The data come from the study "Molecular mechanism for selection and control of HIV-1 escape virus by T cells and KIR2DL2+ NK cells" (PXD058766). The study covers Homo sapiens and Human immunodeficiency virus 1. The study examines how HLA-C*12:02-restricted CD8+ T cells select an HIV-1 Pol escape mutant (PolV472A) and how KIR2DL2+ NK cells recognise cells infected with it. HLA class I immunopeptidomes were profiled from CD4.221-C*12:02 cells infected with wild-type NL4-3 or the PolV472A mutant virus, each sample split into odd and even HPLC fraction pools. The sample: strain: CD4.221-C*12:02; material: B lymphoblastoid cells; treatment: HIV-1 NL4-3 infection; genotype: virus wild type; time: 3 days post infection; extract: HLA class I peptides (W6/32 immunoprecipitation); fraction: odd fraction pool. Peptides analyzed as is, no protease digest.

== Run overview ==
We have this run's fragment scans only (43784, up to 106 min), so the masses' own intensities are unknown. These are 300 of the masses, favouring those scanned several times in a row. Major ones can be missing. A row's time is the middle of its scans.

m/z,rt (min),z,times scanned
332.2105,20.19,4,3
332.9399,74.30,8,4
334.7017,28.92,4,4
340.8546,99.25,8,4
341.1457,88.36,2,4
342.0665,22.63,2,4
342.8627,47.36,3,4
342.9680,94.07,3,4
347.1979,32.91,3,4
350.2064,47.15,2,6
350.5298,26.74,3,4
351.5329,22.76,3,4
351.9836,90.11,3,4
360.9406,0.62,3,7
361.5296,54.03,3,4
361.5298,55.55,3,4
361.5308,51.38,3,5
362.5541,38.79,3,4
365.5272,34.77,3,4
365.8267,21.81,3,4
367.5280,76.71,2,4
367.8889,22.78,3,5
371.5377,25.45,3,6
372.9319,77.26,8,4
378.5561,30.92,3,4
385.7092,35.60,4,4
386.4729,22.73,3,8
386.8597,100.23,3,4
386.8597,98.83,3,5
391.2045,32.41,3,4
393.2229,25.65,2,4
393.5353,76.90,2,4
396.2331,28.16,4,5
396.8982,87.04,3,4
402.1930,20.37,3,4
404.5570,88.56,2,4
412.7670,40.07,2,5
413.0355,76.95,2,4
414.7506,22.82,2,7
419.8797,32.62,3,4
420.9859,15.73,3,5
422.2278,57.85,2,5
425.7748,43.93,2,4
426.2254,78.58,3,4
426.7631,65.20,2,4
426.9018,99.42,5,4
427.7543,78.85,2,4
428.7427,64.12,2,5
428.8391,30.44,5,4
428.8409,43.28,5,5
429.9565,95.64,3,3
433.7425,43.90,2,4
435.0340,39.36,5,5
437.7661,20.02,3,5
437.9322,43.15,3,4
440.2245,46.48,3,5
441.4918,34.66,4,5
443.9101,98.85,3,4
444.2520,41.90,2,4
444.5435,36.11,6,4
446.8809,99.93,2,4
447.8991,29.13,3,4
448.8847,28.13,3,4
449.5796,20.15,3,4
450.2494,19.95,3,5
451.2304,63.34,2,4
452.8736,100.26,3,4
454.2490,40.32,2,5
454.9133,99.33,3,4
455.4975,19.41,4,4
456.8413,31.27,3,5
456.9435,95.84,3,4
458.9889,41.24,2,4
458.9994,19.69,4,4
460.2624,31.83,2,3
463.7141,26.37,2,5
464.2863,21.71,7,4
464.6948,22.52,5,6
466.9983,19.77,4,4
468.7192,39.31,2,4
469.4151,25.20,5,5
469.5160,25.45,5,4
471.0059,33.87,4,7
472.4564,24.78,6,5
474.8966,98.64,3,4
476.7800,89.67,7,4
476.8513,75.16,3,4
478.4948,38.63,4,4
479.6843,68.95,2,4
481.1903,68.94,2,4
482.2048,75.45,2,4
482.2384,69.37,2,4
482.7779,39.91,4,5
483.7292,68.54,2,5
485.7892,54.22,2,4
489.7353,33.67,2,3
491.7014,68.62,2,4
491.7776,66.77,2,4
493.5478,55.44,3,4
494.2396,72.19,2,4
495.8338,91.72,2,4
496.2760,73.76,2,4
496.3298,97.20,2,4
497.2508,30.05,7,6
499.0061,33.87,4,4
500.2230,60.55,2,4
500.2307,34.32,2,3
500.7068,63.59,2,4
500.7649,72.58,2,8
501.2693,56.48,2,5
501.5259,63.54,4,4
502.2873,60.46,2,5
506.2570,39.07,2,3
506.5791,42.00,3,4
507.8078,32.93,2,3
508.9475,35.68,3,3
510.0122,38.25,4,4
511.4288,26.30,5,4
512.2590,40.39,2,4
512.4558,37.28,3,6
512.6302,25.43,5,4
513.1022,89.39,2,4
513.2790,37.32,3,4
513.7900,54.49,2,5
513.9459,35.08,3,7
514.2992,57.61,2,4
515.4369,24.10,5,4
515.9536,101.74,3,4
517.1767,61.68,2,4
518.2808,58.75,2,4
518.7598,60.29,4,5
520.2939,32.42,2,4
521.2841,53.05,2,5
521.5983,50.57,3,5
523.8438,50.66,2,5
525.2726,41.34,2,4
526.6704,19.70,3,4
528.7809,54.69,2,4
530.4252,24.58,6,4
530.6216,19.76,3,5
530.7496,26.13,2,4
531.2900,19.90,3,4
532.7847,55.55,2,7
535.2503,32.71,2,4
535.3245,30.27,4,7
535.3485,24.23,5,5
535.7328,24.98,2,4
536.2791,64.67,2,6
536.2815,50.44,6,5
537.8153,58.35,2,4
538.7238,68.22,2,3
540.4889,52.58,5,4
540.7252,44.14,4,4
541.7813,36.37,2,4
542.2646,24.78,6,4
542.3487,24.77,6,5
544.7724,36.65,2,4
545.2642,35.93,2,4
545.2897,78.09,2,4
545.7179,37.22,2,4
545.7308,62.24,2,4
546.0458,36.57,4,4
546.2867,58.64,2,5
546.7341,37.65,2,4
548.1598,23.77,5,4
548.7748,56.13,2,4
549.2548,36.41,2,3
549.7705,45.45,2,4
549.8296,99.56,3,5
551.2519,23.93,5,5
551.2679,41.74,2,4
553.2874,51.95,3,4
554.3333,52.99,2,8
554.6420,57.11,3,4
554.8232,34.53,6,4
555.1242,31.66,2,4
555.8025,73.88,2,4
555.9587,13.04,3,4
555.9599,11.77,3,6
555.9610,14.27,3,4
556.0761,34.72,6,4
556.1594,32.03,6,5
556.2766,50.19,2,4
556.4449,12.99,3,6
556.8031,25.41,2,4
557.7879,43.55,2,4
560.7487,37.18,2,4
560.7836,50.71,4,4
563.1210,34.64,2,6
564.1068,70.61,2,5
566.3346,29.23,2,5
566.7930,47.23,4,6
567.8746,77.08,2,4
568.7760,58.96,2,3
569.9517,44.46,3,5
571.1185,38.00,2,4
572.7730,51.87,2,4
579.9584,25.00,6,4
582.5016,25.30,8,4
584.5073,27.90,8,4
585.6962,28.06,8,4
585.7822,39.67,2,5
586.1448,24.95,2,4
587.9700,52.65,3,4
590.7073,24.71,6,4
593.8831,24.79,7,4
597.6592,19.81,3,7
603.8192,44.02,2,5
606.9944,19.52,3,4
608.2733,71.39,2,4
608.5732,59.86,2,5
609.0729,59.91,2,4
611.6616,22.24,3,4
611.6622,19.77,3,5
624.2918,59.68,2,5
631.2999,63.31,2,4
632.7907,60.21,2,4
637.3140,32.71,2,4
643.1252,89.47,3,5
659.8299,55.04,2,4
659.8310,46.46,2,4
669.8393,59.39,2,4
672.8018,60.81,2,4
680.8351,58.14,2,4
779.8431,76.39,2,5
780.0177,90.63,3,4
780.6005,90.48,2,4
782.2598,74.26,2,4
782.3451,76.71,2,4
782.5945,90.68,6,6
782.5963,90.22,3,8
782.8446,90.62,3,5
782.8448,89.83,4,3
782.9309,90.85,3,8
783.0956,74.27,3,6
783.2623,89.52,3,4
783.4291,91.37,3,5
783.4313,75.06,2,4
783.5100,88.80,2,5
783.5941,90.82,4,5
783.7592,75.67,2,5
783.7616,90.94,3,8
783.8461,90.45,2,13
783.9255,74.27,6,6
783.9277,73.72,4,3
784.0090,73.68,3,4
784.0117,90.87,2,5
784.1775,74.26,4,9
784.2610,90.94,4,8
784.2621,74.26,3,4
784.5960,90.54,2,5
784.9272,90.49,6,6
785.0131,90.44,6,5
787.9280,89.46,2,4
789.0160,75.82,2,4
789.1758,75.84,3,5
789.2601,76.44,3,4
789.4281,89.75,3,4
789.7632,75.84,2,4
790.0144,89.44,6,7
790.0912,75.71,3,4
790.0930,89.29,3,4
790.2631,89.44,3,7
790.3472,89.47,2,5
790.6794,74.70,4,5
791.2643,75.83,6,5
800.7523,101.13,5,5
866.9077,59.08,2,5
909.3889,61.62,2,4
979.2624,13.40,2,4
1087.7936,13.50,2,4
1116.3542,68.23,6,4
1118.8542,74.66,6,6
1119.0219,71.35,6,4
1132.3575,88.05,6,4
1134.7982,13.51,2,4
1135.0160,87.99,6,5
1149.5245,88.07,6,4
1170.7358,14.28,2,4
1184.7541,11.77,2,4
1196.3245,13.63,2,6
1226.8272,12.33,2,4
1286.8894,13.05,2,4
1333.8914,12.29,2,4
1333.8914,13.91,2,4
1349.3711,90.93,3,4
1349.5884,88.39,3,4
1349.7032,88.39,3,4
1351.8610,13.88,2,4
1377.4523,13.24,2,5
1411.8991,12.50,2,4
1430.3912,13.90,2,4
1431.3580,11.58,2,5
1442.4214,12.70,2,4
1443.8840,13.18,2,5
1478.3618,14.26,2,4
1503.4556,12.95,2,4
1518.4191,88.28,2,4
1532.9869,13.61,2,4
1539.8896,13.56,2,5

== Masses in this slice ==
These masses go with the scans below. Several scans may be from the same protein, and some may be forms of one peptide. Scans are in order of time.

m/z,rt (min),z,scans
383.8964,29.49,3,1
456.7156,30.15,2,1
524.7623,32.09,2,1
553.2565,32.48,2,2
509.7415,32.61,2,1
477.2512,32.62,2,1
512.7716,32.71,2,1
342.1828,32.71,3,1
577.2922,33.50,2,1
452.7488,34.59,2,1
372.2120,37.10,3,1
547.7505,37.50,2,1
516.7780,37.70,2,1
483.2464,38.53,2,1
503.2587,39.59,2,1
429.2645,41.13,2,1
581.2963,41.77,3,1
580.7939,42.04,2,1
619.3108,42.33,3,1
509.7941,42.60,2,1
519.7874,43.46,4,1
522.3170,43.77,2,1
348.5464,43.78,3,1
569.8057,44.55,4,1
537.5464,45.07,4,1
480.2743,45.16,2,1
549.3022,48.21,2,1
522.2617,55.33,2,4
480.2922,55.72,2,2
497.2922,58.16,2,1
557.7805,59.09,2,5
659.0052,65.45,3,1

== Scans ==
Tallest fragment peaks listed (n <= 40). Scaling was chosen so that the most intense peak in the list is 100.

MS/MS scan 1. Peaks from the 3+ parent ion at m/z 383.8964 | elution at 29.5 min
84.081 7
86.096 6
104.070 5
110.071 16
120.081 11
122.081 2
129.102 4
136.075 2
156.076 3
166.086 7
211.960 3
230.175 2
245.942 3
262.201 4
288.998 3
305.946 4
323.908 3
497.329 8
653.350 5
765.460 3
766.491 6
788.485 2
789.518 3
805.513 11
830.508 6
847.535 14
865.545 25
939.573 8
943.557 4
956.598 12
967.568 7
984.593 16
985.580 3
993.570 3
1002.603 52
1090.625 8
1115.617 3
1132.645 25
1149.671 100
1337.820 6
Call: RAIRPPRHF
Probability correct: 99%
Assignments: imm(L/I) (86.10), imm(H) (110.07), imm(F) (120.08), y1 (166.09), b4 (497.33), y5 (653.35), b7-NH3 (830.51), b7 (847.54), a8 (956.60), b8-NH3 (967.57), b8 (984.59), y8 (993.57), precursor (1149.67)

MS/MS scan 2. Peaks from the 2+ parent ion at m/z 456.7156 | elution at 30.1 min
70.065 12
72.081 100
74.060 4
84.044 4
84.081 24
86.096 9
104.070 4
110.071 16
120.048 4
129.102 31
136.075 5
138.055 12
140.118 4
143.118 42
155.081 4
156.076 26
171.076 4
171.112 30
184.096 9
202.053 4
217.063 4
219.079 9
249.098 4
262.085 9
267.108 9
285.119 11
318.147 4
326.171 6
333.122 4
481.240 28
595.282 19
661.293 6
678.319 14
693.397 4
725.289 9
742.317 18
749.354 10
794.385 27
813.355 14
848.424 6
Call: VAM[+15.9949]NPVEH
Probability correct: 99%
Assignments: imm(P) (70.07), imm(V) (72.08), imm(E-H2O) (84.04), imm(H) (110.07), a2 (143.12), y1 (156.08), b2 (171.11), int(AM[+15.9949]) (219.08), int(M[+15.9949]N) (262.09), y2-H2O (267.11), y2 (285.12), b3 (318.15), int(PVE) (326.17), int(AM[+15.9949]N) (333.12), y4 (481.24), y5 (595.28), y6-CH4SO (678.32), y6-NH3 (725.29), y6 (742.32), y7-CH4SO (749.35), y7 (813.36)

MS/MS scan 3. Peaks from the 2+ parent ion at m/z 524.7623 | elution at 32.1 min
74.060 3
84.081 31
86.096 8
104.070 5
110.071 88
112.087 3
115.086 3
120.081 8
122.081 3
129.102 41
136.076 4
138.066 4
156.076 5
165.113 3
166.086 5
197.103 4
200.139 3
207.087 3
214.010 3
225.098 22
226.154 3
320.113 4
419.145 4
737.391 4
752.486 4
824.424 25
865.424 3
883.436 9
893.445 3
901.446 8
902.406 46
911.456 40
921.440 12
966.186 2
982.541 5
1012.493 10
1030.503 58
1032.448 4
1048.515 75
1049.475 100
Call: HSSNIRSTF
Probability correct: 99%
Assignments: imm(T) (74.06), imm(L/I) (86.10), imm(H) (110.07), imm(R-NH3) (112.09), imm(F) (120.08), y1 (166.09), a2 (197.10), b2-H2O (207.09), b2 (225.10), y6 (737.39), y7 (824.42), b8-H2O (865.42), b8 (883.44), y8-H2O (893.45), y8 (911.46), precursor (1048.52)

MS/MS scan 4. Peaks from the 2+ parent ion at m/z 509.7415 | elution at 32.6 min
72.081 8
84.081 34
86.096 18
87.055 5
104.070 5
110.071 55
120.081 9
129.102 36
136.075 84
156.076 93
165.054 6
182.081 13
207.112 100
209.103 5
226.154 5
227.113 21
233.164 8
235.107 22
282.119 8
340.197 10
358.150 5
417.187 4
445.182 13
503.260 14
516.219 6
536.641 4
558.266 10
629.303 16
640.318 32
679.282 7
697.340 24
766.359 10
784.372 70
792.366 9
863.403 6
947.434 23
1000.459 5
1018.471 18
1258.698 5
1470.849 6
Call: AYSGHYIAH
Probability correct: 99%
Assignments: imm(L/I) (86.10), imm(H) (110.07), imm(Y) (136.08), y1 (156.08), a2 (207.11), y2-H2O (209.10), y2 (227.11), b2 (235.11), int(SGH) (282.12), y3 (340.20), int(GHY) (358.15), int(YSGH) (445.18), y4 (503.26), b5 (516.22), y5 (640.32), b6 (679.28), y6 (697.34), y7-H2O (766.36), y7 (784.37), b7 (792.37), b8 (863.40), y8 (947.43), precursor (1018.47)

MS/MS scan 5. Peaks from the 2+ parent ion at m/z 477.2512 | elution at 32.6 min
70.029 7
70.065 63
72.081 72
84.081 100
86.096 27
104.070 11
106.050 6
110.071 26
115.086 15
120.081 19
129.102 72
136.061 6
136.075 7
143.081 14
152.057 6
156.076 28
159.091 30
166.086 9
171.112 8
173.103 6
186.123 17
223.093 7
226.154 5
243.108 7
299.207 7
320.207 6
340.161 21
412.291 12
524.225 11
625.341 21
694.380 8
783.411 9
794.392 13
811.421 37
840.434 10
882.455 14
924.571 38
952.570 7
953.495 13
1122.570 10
Call: AAWGKVGGHA
Probability correct: 90%
Assignments: imm(V) (72.08), imm(K-NH3) (84.08), imm(H) (110.07), a2 (115.09), b2 (143.08), imm(W) (159.09), y7 (625.34), y8-NH3 (794.39), y8 (811.42), y9 (882.46), precursor (953.50)

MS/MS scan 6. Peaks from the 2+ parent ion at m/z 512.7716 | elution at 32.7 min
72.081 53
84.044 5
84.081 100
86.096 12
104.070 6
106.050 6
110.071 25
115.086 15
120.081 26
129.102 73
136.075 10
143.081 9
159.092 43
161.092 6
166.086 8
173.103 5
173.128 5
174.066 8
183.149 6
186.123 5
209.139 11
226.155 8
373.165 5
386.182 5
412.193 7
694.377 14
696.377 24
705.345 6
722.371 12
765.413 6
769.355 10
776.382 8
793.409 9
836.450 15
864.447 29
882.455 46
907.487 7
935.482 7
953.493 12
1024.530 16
Relative to scan 5, this peptide measures about 71.04 Da heavier. The peaks in common include that scan's b2. Moved by the same mass: that scan's y7 to 696.38 (y8 here), y8 to 882.46 (y9 here), y9 to 953.49 (y10 here).
Call: AAWGKVGGHAA
Probability correct: 99%
Assignments: imm(V) (72.08), imm(K-NH3) (84.08), imm(H) (110.07), a2 (115.09), b2 (143.08), imm(W) (159.09), y2 (161.09), int(GK) (186.12), b4 (386.18), y5 (412.19), y8 (696.38), a9 (836.45), b9 (864.45), y9 (882.46), a10 (907.49), b10 (935.48), y10 (953.49), precursor (1024.53)

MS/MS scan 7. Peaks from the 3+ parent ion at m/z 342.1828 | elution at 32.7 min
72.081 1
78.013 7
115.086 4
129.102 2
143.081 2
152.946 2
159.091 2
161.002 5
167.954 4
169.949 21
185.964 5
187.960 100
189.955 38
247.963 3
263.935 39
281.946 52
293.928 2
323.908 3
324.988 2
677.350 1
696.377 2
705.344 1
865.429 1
Call: AAWGKVGGHAA
Probability correct: 60%
Assignments: imm(V) (72.08), a2 (115.09), b2 (143.08), imm(W) (159.09), y8 (696.38), y9-NH3 (865.43)

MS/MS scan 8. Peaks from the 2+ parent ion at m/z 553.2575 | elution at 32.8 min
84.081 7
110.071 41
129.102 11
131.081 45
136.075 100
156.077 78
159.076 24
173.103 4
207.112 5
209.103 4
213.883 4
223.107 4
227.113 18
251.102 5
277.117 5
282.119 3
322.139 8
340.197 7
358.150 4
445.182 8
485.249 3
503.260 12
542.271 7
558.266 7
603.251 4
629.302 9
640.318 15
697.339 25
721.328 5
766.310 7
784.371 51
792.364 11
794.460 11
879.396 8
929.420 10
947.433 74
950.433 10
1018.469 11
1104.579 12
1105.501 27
Against scan 4, this peptide measures about 87.03 Da heavier. The peaks in common include scan 4's y1, y2, y3, y4, y5, y6, y7 and y8. Moved by the same mass: that scan's b2 to 322.14 (b3 here), b5 to 603.25 (b6 here), b6 to 766.31 (b7 here), b7 to 879.40 (b8 here), b8 to 950.43 (b9 here).
Call: SAYSGHYIAH
Probability correct: 99%
Assignments: imm(H) (110.07), a2 (131.08), imm(Y) (136.08), y1 (156.08), b2 (159.08), y2-H2O (209.10), int(YS-CO) (223.11), y2 (227.11), int(YS) (251.10), int(SGH) (282.12), b3 (322.14), y3 (340.20), int(GHY) (358.15), int(YSGH) (445.18), y4-H2O (485.25), y4 (503.26), b6 (603.25), y5 (640.32), y6 (697.34), b7 (766.31), y7 (784.37), b8 (879.40), y8-H2O (929.42), y8 (947.43), b9 (950.43), y9 (1018.47), precursor (1105.50)

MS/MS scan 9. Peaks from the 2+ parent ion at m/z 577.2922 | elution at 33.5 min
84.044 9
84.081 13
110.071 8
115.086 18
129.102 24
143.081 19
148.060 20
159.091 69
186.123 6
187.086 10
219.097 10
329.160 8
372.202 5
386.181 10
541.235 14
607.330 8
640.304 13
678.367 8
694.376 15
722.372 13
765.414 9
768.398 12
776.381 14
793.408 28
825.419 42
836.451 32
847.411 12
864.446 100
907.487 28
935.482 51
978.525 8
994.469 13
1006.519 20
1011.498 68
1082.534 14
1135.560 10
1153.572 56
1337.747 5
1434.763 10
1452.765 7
Compared with scan 6, the neutral mass is about 129.04 Da heavier. Recurring here: scan 6's b2, b4, b9 and b10. Shifted by that mass: scan 6's y5 to 541.24 (y6 here), y8 to 825.42 (y9 here), y9 to 1011.50 (y10 here), y10 to 1082.53 (y11 here).
Call: AAWGKVGGHAAE
Probability correct: 99%
Assignments: imm(E-H2O) (84.04), imm(K-NH3) (84.08), imm(H) (110.07), a2 (115.09), b2 (143.08), y1 (148.06), imm(W) (159.09), int(GK) (186.12), y2 (219.10), b3 (329.16), int(WGK) (372.20), b4 (386.18), y6 (541.24), y7 (640.30), y8 (768.40), y9 (825.42), a9 (836.45), b9-NH3 (847.41), b9 (864.45), a10 (907.49), b10 (935.48), a11 (978.53), y10-NH3 (994.47), b11 (1006.52), y10 (1011.50), y11 (1082.53), precursor (1153.57)

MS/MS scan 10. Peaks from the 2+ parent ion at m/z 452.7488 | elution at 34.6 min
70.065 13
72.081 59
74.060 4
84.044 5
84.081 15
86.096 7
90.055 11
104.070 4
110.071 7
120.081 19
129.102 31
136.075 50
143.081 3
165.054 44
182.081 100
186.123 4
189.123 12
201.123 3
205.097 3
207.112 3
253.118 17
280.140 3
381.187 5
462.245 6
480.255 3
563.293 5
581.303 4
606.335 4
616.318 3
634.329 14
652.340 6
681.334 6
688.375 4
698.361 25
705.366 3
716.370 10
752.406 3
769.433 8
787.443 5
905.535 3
Call: FGKPQGTVA
Probability correct: 90%
Assignments: imm(P) (70.07), imm(V) (72.08), imm(T) (74.06), imm(Q-NH3) (84.04), imm(K-NH3) (84.08), y1 (90.06), imm(F) (120.08), y2 (189.12), b2 (205.10), b4-NH3(2+) (207.11), a7 (688.38), b7-H2O (698.36), b7 (716.37)

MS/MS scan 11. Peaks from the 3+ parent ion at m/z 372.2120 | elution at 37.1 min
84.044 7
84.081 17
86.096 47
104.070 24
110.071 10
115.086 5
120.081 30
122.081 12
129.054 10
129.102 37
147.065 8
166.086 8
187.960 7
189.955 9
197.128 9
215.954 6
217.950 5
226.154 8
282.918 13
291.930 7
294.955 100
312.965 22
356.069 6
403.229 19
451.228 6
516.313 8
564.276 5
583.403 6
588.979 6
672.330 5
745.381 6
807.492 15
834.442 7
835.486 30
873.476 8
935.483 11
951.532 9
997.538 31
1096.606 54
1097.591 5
Call: QIKDNLREV
Probability correct: 99%
Assignments: imm(E-H2O) (84.04), imm(K-NH3) (84.08), imm(L/I) (86.10), y3 (403.23), y4 (516.31), y6 (745.38), y7 (873.48), b8 (997.54)

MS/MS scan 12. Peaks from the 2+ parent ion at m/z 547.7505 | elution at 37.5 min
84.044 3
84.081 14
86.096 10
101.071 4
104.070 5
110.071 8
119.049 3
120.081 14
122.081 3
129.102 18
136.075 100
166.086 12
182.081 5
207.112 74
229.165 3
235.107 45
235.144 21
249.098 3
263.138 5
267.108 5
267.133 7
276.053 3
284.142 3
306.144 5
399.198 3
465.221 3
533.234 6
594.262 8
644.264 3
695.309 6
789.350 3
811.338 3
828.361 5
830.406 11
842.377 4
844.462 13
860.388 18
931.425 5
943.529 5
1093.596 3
Call: YAAQQHETF
Probability correct: 99%
Assignments: imm(E-H2O) (84.04), imm(Q) (101.07), imm(H) (110.07), imm(F) (120.08), imm(Y) (136.08), y1 (166.09), a2 (207.11), b2 (235.11), int(HE-H2O) (249.10), int(HE) (267.11), y2 (267.13), b3 (306.14), int(AAQQ) (399.20), int(AQQH) (465.22), y4 (533.23), y5-NH3 (644.26), y6 (789.35), b7-NH3 (811.34), b7 (828.36), y7-H2O (842.38), y7 (860.39), y8 (931.43)

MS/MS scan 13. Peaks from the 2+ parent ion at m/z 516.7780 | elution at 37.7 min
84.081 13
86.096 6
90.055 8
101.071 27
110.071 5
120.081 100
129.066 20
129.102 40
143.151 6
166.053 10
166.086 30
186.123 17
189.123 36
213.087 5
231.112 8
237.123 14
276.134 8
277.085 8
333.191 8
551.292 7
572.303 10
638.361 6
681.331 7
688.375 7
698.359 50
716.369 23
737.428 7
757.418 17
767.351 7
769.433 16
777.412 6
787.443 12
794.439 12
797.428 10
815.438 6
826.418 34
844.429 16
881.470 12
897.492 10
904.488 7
Compared with scan 10, the neutral mass is about 128.06 Da heavier. Recurring here: scan 10's y1 and y2. Moved by the same mass: that scan's b7 to 844.43 (b9 here).
Call: GAFGKPQGTVA
Probability correct: 99%
Assignments: imm(K-NH3) (84.08), y1 (90.06), a2 (101.07), imm(F) (120.08), b2 (129.07), int(GK) (186.12), y2 (189.12), b3 (276.13), int(FGK) (333.19), y6 (572.30), y8 (757.42), b9-H2O (826.42), b9 (844.43), y9 (904.49)

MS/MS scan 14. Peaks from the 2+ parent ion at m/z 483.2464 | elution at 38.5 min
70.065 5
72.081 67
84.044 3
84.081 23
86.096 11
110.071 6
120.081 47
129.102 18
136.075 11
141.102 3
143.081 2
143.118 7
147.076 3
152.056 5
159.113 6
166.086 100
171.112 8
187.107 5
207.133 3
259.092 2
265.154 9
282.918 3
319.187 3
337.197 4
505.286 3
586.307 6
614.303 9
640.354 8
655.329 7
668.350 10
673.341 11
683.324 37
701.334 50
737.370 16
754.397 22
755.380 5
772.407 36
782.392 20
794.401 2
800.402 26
Call: KAHGGYSVF
Probability correct: 99%
Assignments: imm(V) (72.08), imm(K-NH3) (84.08), imm(H) (110.07), imm(F) (120.08), imm(Y) (136.08), int(SV-CO) (159.11), y1 (166.09), int(SV) (187.11), y2 (265.15), b3-H2O (319.19), b3 (337.20), a6 (586.31), b6 (614.30), a7 (673.34), b7-H2O (683.32), b7 (701.33), a8 (772.41), b8-H2O (782.39), b8 (800.40)

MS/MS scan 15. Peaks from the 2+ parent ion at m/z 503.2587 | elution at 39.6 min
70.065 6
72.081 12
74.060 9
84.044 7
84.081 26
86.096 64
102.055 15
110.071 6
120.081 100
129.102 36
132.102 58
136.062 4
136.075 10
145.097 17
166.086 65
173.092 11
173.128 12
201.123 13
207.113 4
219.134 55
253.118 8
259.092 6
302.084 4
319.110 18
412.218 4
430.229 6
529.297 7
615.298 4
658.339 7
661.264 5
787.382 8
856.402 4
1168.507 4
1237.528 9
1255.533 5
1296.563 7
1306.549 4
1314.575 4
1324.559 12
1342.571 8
Call: TAKEVEESL
Probability correct: 99%
Assignments: imm(V) (72.08), a1 (74.06), imm(E-H2O) (84.04), imm(K-NH3) (84.08), imm(L/I) (86.10), imm(E) (102.06), y1 (132.10), a2 (145.10), b2 (173.09), y2-H2O (201.12), y2 (219.13), int(EE) (259.09), b4-H2O (412.22), b4 (430.23), b5 (529.30), b6 (658.34), b7 (787.38), b8-H2O (856.40)

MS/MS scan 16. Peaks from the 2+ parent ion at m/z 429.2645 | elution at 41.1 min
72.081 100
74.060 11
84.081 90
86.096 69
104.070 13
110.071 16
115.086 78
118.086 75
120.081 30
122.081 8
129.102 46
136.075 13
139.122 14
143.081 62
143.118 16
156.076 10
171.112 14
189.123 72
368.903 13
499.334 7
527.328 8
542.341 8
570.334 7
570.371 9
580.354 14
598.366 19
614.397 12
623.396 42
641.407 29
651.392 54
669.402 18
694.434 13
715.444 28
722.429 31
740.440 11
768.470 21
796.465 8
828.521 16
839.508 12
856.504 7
Call: AATGRIVAV
Probability correct: 99%
Assignments: imm(V) (72.08), imm(T) (74.06), imm(L/I) (86.10), a2 (115.09), y1 (118.09), b2 (143.08), y2-H2O (171.11), y2 (189.12), a6 (542.34), b6 (570.33), y6 (614.40), a7 (641.41), b7-H2O (651.39), b7 (669.40), y7 (715.44), b8-H2O (722.43), b8 (740.44), y8-H2O (768.47)

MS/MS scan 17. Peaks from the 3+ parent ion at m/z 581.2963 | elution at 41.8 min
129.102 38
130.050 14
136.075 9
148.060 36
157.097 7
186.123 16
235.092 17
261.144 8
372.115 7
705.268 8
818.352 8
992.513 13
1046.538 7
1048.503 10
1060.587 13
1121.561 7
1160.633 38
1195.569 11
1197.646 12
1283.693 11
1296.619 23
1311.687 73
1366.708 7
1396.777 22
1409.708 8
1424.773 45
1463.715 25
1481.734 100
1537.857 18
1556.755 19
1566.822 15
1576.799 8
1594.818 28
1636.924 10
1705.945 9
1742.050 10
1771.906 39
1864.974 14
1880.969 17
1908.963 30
Call: GKTFLEKRYNEDLE
Probability correct: 90%
Assignments: y1-H2O (130.05), imm(Y) (136.08), y1 (148.06), b2 (186.12), y2 (261.14), y8-H2O (1048.50), b11 (1366.71), b12-H2O (1463.72), b12 (1481.73), y12 (1556.76), a13 (1566.82), b13-H2O (1576.80), b13 (1594.82)

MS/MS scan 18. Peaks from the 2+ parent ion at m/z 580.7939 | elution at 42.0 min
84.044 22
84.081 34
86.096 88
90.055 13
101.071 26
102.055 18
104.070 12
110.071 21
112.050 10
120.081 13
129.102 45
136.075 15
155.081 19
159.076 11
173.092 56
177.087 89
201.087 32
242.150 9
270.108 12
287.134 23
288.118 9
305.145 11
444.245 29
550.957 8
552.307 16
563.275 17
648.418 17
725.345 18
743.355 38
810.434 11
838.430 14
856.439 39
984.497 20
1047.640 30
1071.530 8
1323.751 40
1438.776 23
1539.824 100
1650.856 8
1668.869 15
Call: KSIDPDSIQSA
Probability correct: 99%
Assignments: imm(Q-NH3) (84.04), imm(K-NH3) (84.08), imm(L/I) (86.10), y1 (90.06), imm(Q) (101.07), y2-H2O (159.08), y2 (177.09), y3-H2O (287.13), y3-NH3 (288.12), y3 (305.15), b4 (444.25), b7-H2O (725.35), b7 (743.36), b8-H2O (838.43), b8 (856.44), b9 (984.50), b10 (1071.53)

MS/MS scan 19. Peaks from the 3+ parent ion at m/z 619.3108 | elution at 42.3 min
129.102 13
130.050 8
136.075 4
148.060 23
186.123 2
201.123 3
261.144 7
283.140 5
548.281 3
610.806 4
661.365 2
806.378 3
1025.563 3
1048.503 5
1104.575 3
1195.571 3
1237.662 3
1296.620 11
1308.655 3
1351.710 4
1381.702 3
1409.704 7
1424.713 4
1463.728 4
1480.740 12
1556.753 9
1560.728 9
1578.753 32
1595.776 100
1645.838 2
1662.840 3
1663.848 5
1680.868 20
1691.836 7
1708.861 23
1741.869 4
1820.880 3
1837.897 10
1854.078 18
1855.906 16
Relative to scan 17, the neutral mass is about 114.04 Da heavier. The peaks in common include that scan's y1, y2 and y12. Moved by the same mass: that scan's b11 to 1480.74 (b12 here), b12 to 1595.78 (b13 here), b13 to 1708.86 (b14 here).
Call: NGKTFLEKRYNEDLE
Probability correct: 99%
Assignments: y1-H2O (130.05), imm(Y) (136.08), y1 (148.06), int(GK) (186.12), y2 (261.14), b3-NH3 (283.14), b5 (548.28), b6 (661.37), y8-H2O (1048.50), b10 (1237.66), b11 (1351.71), b12-NH3 (1463.73), b12 (1480.74), y12 (1556.75), b13-NH3 (1578.75), b13 (1595.78), a14 (1680.87), b14-NH3 (1691.84), b14 (1708.86), y14 (1741.87), precursor (1855.91)

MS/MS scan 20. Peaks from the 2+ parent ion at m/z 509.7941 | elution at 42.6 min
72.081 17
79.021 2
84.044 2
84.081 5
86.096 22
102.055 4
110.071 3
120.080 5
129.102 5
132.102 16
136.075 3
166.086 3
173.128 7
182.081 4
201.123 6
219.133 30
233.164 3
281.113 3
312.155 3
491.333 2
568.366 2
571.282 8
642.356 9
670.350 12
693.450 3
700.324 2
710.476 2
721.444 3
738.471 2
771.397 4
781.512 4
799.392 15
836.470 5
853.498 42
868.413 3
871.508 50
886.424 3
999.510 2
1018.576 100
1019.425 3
Call: AARLRAVDF
Probability correct: 90%
Assignments: imm(V) (72.08), imm(L/I) (86.10), imm(F) (120.08), y1 (166.09), y2 (281.11), b5 (568.37), a7 (710.48), b7-NH3 (721.44), b7 (738.47), b8-NH3 (836.47), b8 (853.50), precursor (1018.58)

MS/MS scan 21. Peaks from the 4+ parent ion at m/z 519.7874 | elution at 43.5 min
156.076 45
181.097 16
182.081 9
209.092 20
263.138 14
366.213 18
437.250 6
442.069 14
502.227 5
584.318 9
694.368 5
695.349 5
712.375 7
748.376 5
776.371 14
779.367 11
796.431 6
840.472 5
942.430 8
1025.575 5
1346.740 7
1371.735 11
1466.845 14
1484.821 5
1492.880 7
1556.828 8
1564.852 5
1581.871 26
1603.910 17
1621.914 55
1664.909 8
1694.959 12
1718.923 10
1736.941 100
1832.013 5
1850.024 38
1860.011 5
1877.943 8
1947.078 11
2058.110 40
Call: EPIDERGPIKTKQFAPIH
Probability correct: 99%
Assignments: y1 (156.08), b2-H2O (209.09), y3 (366.21), y4 (437.25), y5 (584.32), y6-NH3 (695.35), y6 (712.38), b7-H2O (779.37), y7 (840.47), b12-H2O (1346.74), y13 (1492.88), y14-H2O (1603.91), y14 (1621.91), y15-H2O (1718.92), y15 (1736.94), y16-H2O (1832.01), y16 (1850.02), y17 (1947.08)

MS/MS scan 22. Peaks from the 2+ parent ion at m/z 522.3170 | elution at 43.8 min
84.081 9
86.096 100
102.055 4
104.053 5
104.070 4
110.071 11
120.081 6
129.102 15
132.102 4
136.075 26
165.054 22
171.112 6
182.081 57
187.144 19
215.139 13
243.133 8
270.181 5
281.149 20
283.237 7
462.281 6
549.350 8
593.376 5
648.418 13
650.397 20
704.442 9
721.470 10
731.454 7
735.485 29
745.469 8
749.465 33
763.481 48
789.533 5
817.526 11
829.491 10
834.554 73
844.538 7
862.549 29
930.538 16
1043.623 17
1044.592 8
Call: ITKHIGLVY
Probability correct: 99%
Assignments: imm(K-NH3) (84.08), imm(L/I) (86.10), imm(H) (110.07), imm(Y) (136.08), int(IG) (171.11), y1 (182.08), a2 (187.14), b2 (215.14), int(GLV) (270.18), y2 (281.15), b4-H2O (462.28), b5 (593.38), b6 (650.40), a7 (735.49), b7-H2O (745.47), b7 (763.48), y7 (829.49), a8 (834.55), b8-H2O (844.54), b8 (862.55), y8 (930.54), precursor (1043.62)

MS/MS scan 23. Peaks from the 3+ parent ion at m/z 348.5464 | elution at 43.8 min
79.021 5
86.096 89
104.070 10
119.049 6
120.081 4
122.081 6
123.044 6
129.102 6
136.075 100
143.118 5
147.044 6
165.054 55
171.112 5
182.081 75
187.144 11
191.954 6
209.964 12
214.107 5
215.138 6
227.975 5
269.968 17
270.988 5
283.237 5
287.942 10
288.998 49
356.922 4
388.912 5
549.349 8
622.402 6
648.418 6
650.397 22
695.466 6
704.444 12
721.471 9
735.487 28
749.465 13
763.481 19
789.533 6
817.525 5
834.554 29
Same neutral mass as scan 22, in a different charge state and at about the same time. Recurring here: that scan's b2, b6, b7 and y1.
Call: ITKHIGLVY
Probability correct: 98%
Assignments: imm(L/I) (86.10), imm(Y) (136.08), int(IG-CO) (143.12), int(IG) (171.11), y1 (182.08), a2 (187.14), b2 (215.14), a6 (622.40), b6 (650.40), a7 (735.49), b7 (763.48)

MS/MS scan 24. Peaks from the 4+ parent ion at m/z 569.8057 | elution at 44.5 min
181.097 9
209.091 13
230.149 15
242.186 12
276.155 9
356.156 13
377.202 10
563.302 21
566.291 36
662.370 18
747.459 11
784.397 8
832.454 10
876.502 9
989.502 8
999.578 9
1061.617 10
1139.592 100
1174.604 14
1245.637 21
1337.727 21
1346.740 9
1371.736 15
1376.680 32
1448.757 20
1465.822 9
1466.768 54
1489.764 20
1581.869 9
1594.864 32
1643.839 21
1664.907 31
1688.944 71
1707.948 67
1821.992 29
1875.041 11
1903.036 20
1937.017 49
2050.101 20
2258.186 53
Relative to scan 21, the neutral mass is about 200.07 Da heavier. Moved by the same mass: scan 21's y1 to 356.16 (y3 here), y3 to 566.29 (y5 here), y5 to 784.40 (y7 here), y14 to 1821.99 (y16 here), y15 to 1937.02 (y17 here).
Call: EPIDERGPIKTKQFAPIHAE
Probability correct: 90%
Assignments: b2-H2O (209.09), y3 (356.16), y5 (566.29), y7 (784.40), b9-H2O (989.50), b12-H2O (1346.74), y16 (1821.99), b17-H2O (1903.04), y17 (1937.02), y18 (2050.10)

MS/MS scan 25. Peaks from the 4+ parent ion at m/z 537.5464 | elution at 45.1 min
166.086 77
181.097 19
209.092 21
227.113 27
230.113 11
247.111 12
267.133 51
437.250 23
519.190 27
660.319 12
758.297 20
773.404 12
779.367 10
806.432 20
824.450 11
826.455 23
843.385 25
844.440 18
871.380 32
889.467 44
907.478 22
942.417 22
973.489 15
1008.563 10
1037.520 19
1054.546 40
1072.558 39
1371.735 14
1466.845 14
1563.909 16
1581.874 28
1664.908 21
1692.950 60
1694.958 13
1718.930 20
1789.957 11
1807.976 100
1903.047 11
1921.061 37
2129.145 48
Against scan 21, this peptide measures about 71.04 Da heavier. Shifted by that mass: scan 21's y1 to 227.11 (y2 here), y3 to 437.25 (y4 here), y13 to 1563.91 (y14 here), y14 to 1692.95 (y15 here).
Call: EPIDERGPIKTKQFAPIHA
Probability correct: 90%
Assignments: b2-H2O (209.09), y2 (227.11), y4 (437.25), b7-H2O (779.37), y14 (1563.91), y15 (1692.95), b16-H2O (1789.96), b16 (1807.98), b17-H2O (1903.05), b17 (1921.06)

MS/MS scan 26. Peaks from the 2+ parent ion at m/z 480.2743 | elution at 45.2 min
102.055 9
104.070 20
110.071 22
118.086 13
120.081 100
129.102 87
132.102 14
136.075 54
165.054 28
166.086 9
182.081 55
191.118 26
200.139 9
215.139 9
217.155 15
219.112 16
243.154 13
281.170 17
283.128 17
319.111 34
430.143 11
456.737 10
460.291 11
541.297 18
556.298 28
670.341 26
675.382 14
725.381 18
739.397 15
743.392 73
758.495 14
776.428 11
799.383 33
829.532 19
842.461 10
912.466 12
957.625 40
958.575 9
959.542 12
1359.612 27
Call: TTKDPSLVV
Probability correct: 55%
Assignments: y1 (118.09), y2 (217.16), b7-H2O (725.38), b7 (743.39), b8 (842.46), precursor (959.54)

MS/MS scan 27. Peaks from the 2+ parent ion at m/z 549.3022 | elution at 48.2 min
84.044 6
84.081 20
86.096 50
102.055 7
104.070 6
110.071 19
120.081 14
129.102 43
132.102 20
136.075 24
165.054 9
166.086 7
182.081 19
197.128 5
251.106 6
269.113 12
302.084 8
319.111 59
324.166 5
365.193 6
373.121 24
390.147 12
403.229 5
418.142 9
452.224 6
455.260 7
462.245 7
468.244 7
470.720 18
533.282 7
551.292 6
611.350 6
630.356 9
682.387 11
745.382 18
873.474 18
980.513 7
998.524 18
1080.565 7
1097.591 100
Relative to scan 11, this peptide measures about 17.02 Da lighter. Recurring here: scan 11's y3, y6 and y7. Shifted by that mass: scan 11's b8 to 980.51.
Call: [-17.0265]-QIKDNLREV
Probability correct: 99%
Assignments: a1 (84.04), imm(K-NH3) (84.08), imm(L/I) (86.10), imm(E) (102.06), a2 (197.13), y3 (403.23), b4 (468.24), y5 (630.36), y6 (745.38), y7 (873.47), b8 (980.51), precursor (1097.59)

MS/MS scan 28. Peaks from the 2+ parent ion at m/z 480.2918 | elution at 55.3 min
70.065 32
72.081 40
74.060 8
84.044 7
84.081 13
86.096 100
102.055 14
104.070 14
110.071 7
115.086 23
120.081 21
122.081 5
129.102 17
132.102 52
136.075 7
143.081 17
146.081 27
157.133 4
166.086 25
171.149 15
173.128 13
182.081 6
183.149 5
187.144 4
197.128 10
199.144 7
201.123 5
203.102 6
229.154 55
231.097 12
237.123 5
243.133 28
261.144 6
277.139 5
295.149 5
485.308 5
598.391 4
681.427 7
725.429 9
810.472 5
Call: AATKILTEL
Probability correct: 98%
Assignments: imm(T) (74.06), imm(E-H2O) (84.04), imm(K-NH3) (84.08), imm(L/I) (86.10), imm(E) (102.06), a2 (115.09), y1 (132.10), b2 (143.08), y2-H2O (243.13), y2 (261.14), b5 (485.31), b6 (598.39), b7-H2O (681.43), b8-H2O (810.47)

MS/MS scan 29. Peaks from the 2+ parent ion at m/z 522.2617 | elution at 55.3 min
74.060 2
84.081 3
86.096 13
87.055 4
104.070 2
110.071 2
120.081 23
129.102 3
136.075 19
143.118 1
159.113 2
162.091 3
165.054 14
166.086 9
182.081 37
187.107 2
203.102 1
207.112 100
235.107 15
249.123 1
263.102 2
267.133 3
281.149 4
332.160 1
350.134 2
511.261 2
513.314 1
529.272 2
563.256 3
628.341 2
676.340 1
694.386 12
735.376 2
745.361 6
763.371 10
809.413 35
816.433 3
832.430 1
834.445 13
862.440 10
Call: SFDGRISVY
Probability correct: 99%
Assignments: imm(L/I) (86.10), imm(F) (120.08), imm(Y) (136.08), int(SV-CO) (159.11), y1 (182.08), int(SV) (187.11), a2 (207.11), b2 (235.11), int(FD) (263.10), y2 (281.15), b3 (350.13), b5 (563.26), b6 (676.34), y6 (694.39), a7 (735.38), b7-H2O (745.36), b7 (763.37), y7 (809.41), a8 (834.45), b8 (862.44)

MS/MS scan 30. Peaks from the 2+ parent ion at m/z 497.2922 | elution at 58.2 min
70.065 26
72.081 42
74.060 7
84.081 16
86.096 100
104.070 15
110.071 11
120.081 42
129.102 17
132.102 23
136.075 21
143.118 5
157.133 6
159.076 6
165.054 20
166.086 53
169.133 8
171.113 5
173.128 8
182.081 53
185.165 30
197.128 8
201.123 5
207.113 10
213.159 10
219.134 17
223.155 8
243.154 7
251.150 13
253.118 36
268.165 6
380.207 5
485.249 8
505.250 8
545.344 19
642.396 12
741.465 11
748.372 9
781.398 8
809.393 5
Call: KAVFVPVAY
Probability correct: 99%
Assignments: imm(P) (70.07), imm(V) (72.08), imm(K-NH3) (84.08), imm(F) (120.08), imm(Y) (136.08), y1 (182.08), y2 (253.12), int(PVA) (268.17), b5 (545.34), b6 (642.40), b7 (741.47)

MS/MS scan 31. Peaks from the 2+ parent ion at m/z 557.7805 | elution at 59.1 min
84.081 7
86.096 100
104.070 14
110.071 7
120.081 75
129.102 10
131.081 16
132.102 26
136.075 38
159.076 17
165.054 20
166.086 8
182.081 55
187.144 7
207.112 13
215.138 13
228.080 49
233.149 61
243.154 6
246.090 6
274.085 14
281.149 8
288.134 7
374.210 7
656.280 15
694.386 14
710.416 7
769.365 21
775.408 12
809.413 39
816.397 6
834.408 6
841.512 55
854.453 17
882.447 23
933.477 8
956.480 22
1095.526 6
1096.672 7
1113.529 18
Relative to scan 29, the neutral mass is about 71.04 Da heavier. Shared peaks include that scan's y1, y2, y6 and y7. Shifted by that mass: scan 29's b7 to 834.41 (b8 here), b8 to 933.48 (b9 here).
Call: ASFDGRISVY
Probability correct: 99%
Assignments: imm(L/I) (86.10), imm(F) (120.08), a2 (131.08), imm(Y) (136.08), b2 (159.08), y1 (182.08), y2 (281.15), b3-H2O (288.13), y6 (694.39), y7 (809.41), b8-H2O (816.40), b8 (834.41), b9 (933.48), y8 (956.48)

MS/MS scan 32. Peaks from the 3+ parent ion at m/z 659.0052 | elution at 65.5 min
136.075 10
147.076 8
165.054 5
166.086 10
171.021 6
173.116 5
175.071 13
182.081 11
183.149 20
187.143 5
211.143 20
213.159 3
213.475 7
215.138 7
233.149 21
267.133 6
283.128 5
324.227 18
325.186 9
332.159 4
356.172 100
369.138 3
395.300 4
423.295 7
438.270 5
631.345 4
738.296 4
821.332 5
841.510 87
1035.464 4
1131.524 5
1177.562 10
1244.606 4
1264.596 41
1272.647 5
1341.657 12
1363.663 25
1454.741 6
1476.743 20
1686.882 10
Call: SSPGLGLINSMVKSPMTQAG
Probability correct: 35%
Assignments: y2 (147.08), b2 (175.07), y13 (1363.66), y14 (1476.74), y17-NH3 (1686.88)

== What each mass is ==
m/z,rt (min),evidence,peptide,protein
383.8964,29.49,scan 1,RAIRPPRHF,HMGXB3
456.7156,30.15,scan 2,VAM[+15.9949]NPVEH,RPL8
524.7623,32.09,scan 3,HSSNIRSTF,MAP7D3
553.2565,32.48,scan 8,SAYSGHYIAH,USP48
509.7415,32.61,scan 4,AYSGHYIAH,USP48
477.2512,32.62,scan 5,AAWGKVGGHA,"HBA of Bos taurus (or a close relative), a contaminant"
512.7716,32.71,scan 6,AAWGKVGGHAA,"HBA of Bos taurus (or a close relative), a contaminant"
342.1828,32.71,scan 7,AAWGKVGGHAA (uncertain),"HBA of Bos taurus (or a close relative), a contaminant, if the peptide is right"
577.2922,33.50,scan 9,AAWGKVGGHAAE,"HBA of Bos taurus (or a close relative), a contaminant"
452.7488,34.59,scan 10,FGKPQGTVA,RPL10L (or a close relative)
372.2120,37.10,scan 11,QIKDNLREV,NCOA4
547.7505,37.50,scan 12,YAAQQHETF,SBNO1
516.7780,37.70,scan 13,GAFGKPQGTVA,RPL10L (or a close relative)
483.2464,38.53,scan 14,KAHGGYSVF,ATP5F1B
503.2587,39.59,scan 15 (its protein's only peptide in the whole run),TAKEVEESL,MAEA (rests on one peptide)
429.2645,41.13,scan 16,AATGRIVAV,ATP5F1B
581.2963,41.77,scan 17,GKTFLEKRYNEDLE,PSMA2
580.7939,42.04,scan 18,KSIDPDSIQSA,SBNO1
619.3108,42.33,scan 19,NGKTFLEKRYNEDLE,PSMA2
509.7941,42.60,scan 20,AARLRAVDF,RPL8
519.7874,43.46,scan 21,EPIDERGPIKTKQFAPIH,ATP5F1B
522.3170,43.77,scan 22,ITKHIGLVY,PSMA2
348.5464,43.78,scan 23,ITKHIGLVY,PSMA2
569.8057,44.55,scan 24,EPIDERGPIKTKQFAPIHAE,ATP5F1B
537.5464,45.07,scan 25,EPIDERGPIKTKQFAPIHA,ATP5F1B
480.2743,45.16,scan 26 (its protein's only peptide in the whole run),TTKDPSLVV (uncertain),"HEATR3, if the peptide is right (rests on one peptide)"
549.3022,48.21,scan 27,[-17.0265]-QIKDNLREV,NCOA4
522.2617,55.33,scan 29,SFDGRISVY,SEC31A
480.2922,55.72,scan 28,AATKILTEL,MAP7D3
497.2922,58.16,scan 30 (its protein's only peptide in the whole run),KAVFVPVAY,CXCR5 (rests on one peptide)
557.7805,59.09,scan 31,ASFDGRISVY,SEC31A
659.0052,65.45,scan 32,SSPGLGLINSMVKSPMTQAG (only a guess),-

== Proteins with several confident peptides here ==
- Scans 2 and 20: 2 peptides of Large ribosomal subunit protein uL2 (RPL8, P62917). These scans cover residues 26-34 and 202-209 of its 257 residues.
- Scans 3 and 28: 2 peptides of MAP7 domain-containing protein 3 (MAP7D3, Q8IWC1). These scans cover residues 46-54 and 598-606 of its 876 residues.
- Scans 4 and 8: 2 peptides of Ubiquitin carboxyl-terminal hydrolase 48 (USP48, Q86UV5). These scans cover residues 348-357 of its 1035 residues.
- Scans 5, 6 and 9: 3 peptides of Hemoglobin subunit alpha (HBA, P01966, Bos taurus), a common contaminant. These scans cover residues 13-24 of its 142 residues. Scan 7 may belong here too.
- Scans 10 and 13: 2 peptides of Ribosomal protein uL16-like (RPL10L, Q96L21). These scans cover residues 117-127 of its 214 residues. Each could also come from a close relative.
- Scans 12 and 18: 2 peptides of Protein strawberry notch homolog 1 (SBNO1, A3KN83). These scans cover residues 300-308 and 793-803 of its 1393 residues.
- Scans 14, 16, 21, 24 and 25: 5 peptides of ATP synthase F(1) complex subunit beta, mitochondrial (ATP5F1B, P06576). These scans cover residues 58-66, 150-169 and 225-233 of its 529 residues.
- Scans 17, 19, 22 and 23: 3 peptides of Proteasome subunit alpha type-2 (PSMA2, P25787). These scans cover residues 68-76 and 169-183 of its 234 residues.
- Scans 29 and 31: 2 peptides of Protein transport protein Sec31A (SEC31A, O94979). These scans cover residues 322-331 of its 1220 residues.